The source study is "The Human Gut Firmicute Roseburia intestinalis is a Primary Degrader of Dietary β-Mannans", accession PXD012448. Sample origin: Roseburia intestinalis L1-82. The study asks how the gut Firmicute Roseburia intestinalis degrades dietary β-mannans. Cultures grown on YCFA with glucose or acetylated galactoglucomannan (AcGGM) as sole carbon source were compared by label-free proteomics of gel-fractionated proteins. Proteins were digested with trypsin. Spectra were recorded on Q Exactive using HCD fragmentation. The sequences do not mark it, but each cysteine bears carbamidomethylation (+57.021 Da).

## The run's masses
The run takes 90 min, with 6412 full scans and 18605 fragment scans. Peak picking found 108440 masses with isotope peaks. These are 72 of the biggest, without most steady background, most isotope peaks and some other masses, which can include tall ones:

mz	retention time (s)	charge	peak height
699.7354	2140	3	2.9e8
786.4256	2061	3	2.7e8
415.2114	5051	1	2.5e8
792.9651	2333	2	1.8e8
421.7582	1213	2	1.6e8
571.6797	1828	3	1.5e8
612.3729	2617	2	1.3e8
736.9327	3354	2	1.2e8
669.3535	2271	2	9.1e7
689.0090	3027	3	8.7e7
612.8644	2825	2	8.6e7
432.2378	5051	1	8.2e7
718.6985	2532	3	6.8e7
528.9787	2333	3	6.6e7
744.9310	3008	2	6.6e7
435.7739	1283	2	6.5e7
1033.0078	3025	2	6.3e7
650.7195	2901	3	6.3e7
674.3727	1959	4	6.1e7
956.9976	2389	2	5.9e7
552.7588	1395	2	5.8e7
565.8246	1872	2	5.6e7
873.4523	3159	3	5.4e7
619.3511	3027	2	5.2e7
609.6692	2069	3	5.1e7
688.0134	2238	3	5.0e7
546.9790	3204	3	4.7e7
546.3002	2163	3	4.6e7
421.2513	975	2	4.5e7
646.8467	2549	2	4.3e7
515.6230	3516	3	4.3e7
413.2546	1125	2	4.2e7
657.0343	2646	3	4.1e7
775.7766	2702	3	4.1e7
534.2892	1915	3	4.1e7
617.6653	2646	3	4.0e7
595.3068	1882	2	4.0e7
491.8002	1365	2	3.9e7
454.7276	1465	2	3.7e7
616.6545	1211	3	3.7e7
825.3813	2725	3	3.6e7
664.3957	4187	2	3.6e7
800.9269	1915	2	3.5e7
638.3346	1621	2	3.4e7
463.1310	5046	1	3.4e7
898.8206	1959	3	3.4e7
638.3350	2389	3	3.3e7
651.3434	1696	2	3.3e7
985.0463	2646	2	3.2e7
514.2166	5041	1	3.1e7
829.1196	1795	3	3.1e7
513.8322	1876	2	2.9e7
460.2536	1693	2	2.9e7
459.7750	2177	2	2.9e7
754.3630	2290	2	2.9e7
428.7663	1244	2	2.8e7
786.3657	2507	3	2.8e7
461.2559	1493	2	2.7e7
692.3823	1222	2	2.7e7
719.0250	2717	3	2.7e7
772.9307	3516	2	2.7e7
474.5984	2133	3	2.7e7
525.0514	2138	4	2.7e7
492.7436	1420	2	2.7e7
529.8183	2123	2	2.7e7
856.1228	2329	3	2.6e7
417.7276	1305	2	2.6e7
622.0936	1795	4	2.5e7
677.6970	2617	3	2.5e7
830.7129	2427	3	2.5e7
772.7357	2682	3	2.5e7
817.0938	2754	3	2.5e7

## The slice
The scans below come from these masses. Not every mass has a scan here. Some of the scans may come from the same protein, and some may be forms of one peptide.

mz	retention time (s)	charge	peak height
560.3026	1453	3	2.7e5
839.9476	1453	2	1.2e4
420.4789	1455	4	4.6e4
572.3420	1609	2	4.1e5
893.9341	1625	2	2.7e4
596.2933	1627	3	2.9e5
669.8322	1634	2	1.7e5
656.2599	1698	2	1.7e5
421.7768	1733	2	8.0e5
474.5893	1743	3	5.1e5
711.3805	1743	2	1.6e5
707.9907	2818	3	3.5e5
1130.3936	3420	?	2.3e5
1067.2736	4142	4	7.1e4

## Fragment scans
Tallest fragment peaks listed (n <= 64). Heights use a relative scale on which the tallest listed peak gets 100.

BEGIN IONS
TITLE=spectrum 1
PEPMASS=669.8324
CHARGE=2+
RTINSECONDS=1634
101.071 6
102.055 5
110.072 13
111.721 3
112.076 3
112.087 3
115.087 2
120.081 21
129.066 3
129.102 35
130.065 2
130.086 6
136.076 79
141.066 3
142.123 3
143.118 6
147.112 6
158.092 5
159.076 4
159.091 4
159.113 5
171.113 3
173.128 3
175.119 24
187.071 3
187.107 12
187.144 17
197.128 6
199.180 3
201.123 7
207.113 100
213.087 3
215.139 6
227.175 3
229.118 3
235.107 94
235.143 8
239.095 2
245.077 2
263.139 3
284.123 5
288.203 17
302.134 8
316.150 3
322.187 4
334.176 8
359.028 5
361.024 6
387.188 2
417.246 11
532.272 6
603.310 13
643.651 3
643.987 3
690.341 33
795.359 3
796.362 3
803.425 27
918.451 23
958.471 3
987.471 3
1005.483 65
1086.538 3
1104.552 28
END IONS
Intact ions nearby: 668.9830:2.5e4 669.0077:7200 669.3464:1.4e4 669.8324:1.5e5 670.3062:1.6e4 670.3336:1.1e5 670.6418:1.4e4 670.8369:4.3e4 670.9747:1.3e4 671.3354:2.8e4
Labelled peaks: imm. E (102.055), imm. R-NH3 (112.087), imm. Y (136.076), internal-SA-H2O (141.066), y1-NH3 (158.092), internal-SA (159.076), internal-VS-CO (159.113), internal-LS-CO (173.128), y1 (175.119), internal-AD (187.071), internal-VS (187.107), internal-LS (201.123), a2 (207.113), internal-DL (229.118), b2 (235.107), internal-YV-CO (235.143), internal-DE (245.077), internal-YV (263.139), internal-VSD-H2O (284.123), y2 (288.203), internal-VSD (302.134), internal-SDL (316.150), b3 (334.176), internal-DLSA (387.188), y3 (417.246), y4 (532.272), y5 (603.310), y6 (690.341), y7 (803.425), y8 (918.451), y9-H2O (987.471), y9 (1005.483), y10-H2O (1086.538), y10 (1104.552)
Best match: AYVSDLSADEIR
Match confidence: 0.99
Source protein: Glutamine--tRNA ligase (glnS, C7GGI6)

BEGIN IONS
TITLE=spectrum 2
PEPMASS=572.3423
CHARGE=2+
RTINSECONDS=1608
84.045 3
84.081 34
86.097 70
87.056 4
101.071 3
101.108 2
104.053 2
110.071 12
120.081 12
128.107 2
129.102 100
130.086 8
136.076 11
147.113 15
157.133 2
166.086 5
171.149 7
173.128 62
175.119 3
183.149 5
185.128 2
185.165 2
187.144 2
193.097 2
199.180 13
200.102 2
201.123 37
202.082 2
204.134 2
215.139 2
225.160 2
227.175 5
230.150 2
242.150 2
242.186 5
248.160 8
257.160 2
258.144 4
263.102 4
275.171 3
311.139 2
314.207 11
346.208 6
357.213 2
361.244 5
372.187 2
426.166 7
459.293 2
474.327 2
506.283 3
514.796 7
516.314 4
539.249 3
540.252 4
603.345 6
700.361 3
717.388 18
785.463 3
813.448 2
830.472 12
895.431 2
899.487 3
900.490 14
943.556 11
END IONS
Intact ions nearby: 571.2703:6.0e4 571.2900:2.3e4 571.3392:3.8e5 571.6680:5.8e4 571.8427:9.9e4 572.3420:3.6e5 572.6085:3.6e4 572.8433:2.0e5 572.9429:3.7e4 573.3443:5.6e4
Labelled peaks: imm. Q-NH3 (84.045), imm. K-NH3 (84.081), imm. L/I (86.097), imm. N (87.056), imm. Q (101.071), imm. K (101.108), y1-H2O (129.102), y1-NH3 (130.086), y1 (147.113), internal-LA-CO (157.133), a2 (173.128), internal-LA (185.128), internal-IL-CO (199.180), internal-AQ (200.102), b2 (201.123), internal-NS (202.082), internal-IL (227.175), internal-GLA (242.150), y2-H2O (257.160), y2-NH3 (258.144), y2 (275.171), b3 (314.207), y3 (346.208), internal-LNSG (372.187), y4 (459.293), y5 (516.314), y6 (603.345), y7-NH3 (700.361), y7 (717.388), y8-NH3 (813.448), y8 (830.472), y9 (943.556)
Best match: SILLNSGLAQK
Match confidence: 0.99
Source protein: Glutamine--tRNA ligase (glnS, C7GGI6)
Likely also present: LKDFYILTK, 2+, precursor 570.84. Ions: b2 (242.186), y2 (248.160), b3 (357.213), y3 (361.244), y4 (474.327), y7 (899.487)

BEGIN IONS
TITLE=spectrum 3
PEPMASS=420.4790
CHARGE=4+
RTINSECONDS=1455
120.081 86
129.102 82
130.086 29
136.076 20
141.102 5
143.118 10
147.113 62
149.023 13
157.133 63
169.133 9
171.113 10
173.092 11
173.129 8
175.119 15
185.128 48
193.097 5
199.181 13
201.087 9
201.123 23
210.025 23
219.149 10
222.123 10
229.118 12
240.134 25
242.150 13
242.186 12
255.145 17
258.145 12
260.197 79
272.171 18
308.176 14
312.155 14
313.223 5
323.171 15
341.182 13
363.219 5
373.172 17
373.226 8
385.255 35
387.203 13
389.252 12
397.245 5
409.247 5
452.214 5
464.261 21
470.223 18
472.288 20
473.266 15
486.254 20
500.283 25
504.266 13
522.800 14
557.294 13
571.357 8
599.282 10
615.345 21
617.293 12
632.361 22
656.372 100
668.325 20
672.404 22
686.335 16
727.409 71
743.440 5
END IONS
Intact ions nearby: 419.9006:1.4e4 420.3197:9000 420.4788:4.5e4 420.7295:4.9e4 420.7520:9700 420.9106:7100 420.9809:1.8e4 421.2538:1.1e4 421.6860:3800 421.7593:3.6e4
Labelled peaks: imm. F (120.081), y1-H2O (129.102), y1-NH3 (130.086), y1 (147.113), b2-H2O (240.134), y2-H2O (242.186), b2 (258.145), y2 (260.197), internal-AIK (313.223), b3-H2O (341.182), internal-KED (373.172), y6^2 (373.226), y8-H2O^2 (464.261), b4-H2O (470.223), y8^2 (473.266), y4-H2O (486.254), y4 (504.266), y9^2 (522.800), b5-H2O (617.293), y5 (632.361)
Best match: EKTEFVEAIKEDIK
Match confidence: 0.99
Source protein: Glutamine--tRNA ligase (glnS, C7GGI6)
Likely also present: IAGVDLPR, 2+, precursor 420.75. Ions: y1 (175.119), b2 (185.128), b3 (242.150), y2 (272.171), y3 (385.255), y4 (500.283), y6 (656.372), y7 (727.409)

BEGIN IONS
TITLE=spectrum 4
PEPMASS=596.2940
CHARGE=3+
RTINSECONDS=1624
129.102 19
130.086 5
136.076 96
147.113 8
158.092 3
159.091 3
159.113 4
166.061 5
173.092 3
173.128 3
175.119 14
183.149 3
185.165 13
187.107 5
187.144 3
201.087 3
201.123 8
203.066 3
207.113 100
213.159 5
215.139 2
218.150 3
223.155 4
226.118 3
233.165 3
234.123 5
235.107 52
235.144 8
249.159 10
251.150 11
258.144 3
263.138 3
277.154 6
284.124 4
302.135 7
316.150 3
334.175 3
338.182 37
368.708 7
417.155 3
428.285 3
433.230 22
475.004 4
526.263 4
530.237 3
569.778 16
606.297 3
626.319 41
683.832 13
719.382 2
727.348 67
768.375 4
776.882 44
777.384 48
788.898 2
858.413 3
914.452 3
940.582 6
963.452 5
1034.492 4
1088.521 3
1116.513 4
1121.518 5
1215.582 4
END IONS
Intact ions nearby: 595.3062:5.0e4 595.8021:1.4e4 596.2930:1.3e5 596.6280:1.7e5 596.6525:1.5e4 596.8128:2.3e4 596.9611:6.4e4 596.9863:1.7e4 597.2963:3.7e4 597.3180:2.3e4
Compared with scan 1, this peptide measures about 448.21 Da heavier. Recurring here: scan 1's b2, b3 and y1.
Labelled peaks: imm. Y (136.076), y1-NH3 (158.092), internal-VS-CO (159.113), internal-LS-CO (173.128), y1 (175.119), internal-VS (187.107), internal-LS (201.123), internal-SD (203.066), a2 (207.113), b2 (235.107), internal-YV-CO (235.144), internal-YV (263.138), internal-VSD-H2O (284.124), internal-VSD (302.135), internal-SDL (316.150), b3 (334.175), y2 (338.182), y5^2 (368.708), y6^2 (433.230), y8^2 (526.263), y9^2 (569.778), y4-NH3 (606.297), y10^2 (626.319), y11^2 (683.832), y5-NH3 (719.382), y12^2 (727.348), y13-NH3^2 (768.375), y13^2 (776.882), y13^2+i (777.384), y14^2 (858.413), y7-NH3 (963.452), y8-NH3 (1034.492), y9-NH3 (1121.518)
Best match: AYVSDLSADEIREYR
Match confidence: 0.99
Source protein: Glutamine--tRNA ligase (glnS, C7GGI6)

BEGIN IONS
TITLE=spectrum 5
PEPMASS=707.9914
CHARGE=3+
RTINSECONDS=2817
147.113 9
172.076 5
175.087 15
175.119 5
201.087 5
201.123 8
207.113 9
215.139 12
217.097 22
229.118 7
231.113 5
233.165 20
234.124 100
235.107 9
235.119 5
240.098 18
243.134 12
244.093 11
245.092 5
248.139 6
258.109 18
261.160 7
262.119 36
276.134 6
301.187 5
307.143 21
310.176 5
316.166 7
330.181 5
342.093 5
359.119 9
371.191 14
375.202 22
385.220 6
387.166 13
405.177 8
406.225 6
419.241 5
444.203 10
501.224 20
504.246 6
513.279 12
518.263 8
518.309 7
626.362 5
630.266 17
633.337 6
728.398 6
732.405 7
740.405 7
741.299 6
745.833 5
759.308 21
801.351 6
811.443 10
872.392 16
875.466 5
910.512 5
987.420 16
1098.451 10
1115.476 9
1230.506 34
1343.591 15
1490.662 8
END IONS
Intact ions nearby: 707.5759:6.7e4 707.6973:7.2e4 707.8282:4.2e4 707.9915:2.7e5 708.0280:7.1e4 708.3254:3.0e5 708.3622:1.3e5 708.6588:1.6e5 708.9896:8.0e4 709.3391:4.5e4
Labelled peaks: y1 (147.113), internal-ID-CO (201.123), internal-IE-CO (215.139), internal-ID (229.118), internal-FI-CO (233.165), a2 (234.124), internal-EQ-H2O (240.098), internal-IE (243.134), internal-DQ (244.093), b2-NH3 (245.092), internal-QF-CO (248.139), internal-EQ (258.109), internal-FI (261.160), b2 (262.119), internal-QF (276.134), y2 (307.143), internal-DQD (359.119), internal-IEQ (371.191), b3 (375.202), internal-EQF-H2O (387.166), internal-EQF (405.177), y3 (444.203), y4 (501.224), b4 (504.246), internal-FIEQ (518.263), y5 (630.266), y6-H2O (741.299), y12^2 (745.833), y6 (759.308), y13-NH3^2 (801.351), y7 (872.392), y8 (987.420), y9-NH3 (1098.451), y9 (1115.476), y10 (1230.506), y11 (1343.591), y12 (1490.662)
Best match: NFIEQFIDQDIEEGHCK
Match confidence: 0.99
Source protein: Glutamine--tRNA ligase (glnS, C7GGI6)

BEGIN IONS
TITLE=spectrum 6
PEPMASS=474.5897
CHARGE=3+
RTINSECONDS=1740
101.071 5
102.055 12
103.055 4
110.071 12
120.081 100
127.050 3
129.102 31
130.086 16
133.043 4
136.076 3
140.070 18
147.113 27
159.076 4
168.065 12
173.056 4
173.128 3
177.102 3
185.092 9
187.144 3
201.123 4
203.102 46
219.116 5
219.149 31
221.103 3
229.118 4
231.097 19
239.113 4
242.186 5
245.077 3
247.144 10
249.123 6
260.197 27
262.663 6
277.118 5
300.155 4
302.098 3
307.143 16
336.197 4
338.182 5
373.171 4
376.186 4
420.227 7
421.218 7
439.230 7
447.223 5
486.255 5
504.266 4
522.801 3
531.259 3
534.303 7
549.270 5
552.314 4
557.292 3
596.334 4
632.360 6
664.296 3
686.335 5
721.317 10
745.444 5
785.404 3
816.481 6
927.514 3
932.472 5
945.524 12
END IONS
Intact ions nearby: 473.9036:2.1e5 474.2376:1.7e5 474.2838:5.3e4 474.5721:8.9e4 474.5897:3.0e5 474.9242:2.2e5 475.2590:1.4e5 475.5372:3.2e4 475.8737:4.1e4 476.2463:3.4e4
Against scan 3, this peptide measures about 257.14 Da lighter. Recurring here: that scan's y1, y2, y4, y5 and y9^2.
Labelled peaks: imm. E (102.055), imm. F (120.081), y1-H2O (129.102), y1-NH3 (130.086), y1 (147.113), internal-VE-CO (201.123), a2 (203.102), internal-FV-CO (219.149), internal-VE (229.118), b2 (231.097), y2-H2O (242.186), internal-ED (245.077), internal-FV (247.144), internal-EF-CO (249.123), y2 (260.197), internal-EF (277.118), internal-VEA (300.155), internal-KED (373.171), internal-EFV (376.186), internal-FVEA (447.223), y4-H2O (486.255), y4 (504.266), y9^2 (522.801), y10^2 (596.334), y5 (632.360), y6 (745.444), y7 (816.481), y8-H2O (927.514), y8 (945.524)
Best match: TEFVEAIKEDIK
Match confidence: 0.99
Source protein: Glutamine--tRNA ligase (glnS, C7GGI6)

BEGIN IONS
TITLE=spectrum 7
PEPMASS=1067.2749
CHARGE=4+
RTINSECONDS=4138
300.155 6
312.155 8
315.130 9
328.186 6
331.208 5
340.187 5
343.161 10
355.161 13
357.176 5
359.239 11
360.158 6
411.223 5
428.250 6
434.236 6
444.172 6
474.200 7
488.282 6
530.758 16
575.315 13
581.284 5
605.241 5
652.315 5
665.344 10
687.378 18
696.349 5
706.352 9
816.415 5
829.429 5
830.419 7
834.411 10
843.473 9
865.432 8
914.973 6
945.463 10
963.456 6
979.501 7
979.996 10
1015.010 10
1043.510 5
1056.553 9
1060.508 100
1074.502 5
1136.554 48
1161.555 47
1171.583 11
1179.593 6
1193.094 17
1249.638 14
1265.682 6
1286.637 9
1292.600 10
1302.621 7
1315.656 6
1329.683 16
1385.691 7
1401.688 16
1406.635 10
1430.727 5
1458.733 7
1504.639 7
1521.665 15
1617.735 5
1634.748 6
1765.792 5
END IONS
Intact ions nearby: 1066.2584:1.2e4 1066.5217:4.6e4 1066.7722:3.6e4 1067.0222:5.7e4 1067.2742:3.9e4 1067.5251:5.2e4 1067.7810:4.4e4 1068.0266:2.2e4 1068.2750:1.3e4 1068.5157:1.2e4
Labelled peaks: y3 (331.208), y7 (816.415), y8 (945.463), y18^2 (1060.508), y11 (1286.637), y12 (1385.691)
Best match: M[Oxidation]M[Oxidation]AILDPVKVVIDNYPEGETEYLEVVNNLENEELGVR
Match confidence: 0.60
Source protein: Glutamine--tRNA ligase (glnS, C7GGI6), if the peptide is right

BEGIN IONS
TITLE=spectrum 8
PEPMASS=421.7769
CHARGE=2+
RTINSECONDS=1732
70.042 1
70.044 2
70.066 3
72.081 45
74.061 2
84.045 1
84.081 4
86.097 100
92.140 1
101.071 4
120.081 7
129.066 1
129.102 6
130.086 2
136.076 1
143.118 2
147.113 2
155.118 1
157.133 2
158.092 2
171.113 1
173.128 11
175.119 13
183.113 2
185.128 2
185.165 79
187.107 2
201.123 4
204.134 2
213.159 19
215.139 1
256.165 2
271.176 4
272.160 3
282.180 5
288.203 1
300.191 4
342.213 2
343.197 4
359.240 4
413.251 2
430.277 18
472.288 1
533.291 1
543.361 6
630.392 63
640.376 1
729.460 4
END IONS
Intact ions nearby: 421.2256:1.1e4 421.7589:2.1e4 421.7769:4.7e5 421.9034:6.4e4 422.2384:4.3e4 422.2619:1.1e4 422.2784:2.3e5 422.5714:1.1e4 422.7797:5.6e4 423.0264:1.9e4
Labelled peaks: imm. V (72.081), imm. L/I (86.097), internal-IA-CO (157.133), y1-NH3 (158.092), internal-SI-CO (173.128), y1 (175.119), internal-SI-H2O (183.113), internal-IA (185.128), a2 (185.165), internal-VS (187.107), internal-SI (201.123), b2 (213.159), internal-IAA (256.165), y2-NH3 (271.176), internal-SIA (272.160), b3-H2O (282.180), y2 (288.203), b3 (300.191), y3-NH3 (342.213), internal-SIAA (343.197), y3 (359.240), y4-NH3 (413.251), y4 (430.277), y5 (543.361), y6 (630.392), y7 (729.460)
Best match: LVSIAALR
Match confidence: 0.99
Source protein: Glutamine--tRNA ligase (glnS, C7GGI6)

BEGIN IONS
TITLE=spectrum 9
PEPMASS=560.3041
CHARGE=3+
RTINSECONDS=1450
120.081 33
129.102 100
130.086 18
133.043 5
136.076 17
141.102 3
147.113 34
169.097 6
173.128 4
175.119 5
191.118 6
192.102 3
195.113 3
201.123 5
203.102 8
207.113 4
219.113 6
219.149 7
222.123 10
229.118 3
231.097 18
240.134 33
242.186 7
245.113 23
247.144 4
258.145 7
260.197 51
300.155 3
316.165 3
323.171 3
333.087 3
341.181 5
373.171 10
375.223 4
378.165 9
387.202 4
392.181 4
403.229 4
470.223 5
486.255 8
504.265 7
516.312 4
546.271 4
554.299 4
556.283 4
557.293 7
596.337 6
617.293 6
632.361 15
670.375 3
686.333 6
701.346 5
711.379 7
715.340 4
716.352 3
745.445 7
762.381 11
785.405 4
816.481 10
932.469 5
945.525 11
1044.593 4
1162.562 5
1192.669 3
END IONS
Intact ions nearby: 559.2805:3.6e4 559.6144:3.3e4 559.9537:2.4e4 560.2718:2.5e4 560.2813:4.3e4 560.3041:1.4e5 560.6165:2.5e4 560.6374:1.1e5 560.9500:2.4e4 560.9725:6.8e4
The same neutral mass as scan 3, in a different charge state and at about the same time. Shared peaks include scan 3's b2, y1, y2, y4 and y5.
Labelled peaks: imm. F (120.081), y1-H2O (129.102), y1-NH3 (130.086), y1 (147.113), internal-VE-CO (201.123), internal-TE-CO (203.102), internal-FV-CO (219.149), internal-VE (229.118), internal-TE (231.097), b2-H2O (240.134), y2-H2O (242.186), internal-FV (247.144), b2 (258.145), y2 (260.197), internal-VEA (300.155), b3-H2O (341.181), internal-KED (373.171), y3 (375.223), internal-TEF (378.165), b4-H2O (470.223), y4-H2O (486.255), y4 (504.265), parent-H2O^3 (554.299), y10^2 (596.337), b5-H2O (617.293), y5 (632.361), b12-H2O^2 (701.346), y12^2 (711.379), y6 (745.445), y7 (816.481), y8 (945.525), y9 (1044.593)
Best match: EKTEFVEAIKEDIK
Match confidence: 0.99
Source protein: Glutamine--tRNA ligase (glnS, C7GGI6)

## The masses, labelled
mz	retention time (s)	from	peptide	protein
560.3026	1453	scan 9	EKTEFVEAIKEDIK	glnS
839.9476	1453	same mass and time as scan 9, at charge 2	EKTEFVEAIKEDIK	glnS
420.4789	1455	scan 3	EKTEFVEAIKEDIK	glnS
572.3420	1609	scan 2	SILLNSGLAQK	glnS
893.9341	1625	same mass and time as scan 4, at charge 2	AYVSDLSADEIREYR	glnS
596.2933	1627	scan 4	AYVSDLSADEIREYR	glnS
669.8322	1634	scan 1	AYVSDLSADEIR	glnS
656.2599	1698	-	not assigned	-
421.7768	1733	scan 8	LVSIAALR	glnS
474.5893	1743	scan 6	TEFVEAIKEDIK	glnS
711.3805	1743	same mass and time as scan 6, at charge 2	TEFVEAIKEDIK	glnS
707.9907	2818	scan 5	NFIEQFIDQDIEEGHCK	glnS
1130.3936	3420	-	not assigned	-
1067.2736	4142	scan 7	M[Oxidation]M[Oxidation]AILDPVKVVIDNYPEGETEYLEVVNNLENEELGVR (uncertain)	glnS, if the peptide is right

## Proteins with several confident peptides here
- Scans 1, 2, 3, 4, 5, 6, 8 and 9: 7 peptides of Glutamine--tRNA ligase (glnS, C7GGI6). These scans cover residues 9-25, 46-56, 73-86, 119-133 and 297-304 of its 562 residues. Scan 7 may belong here too.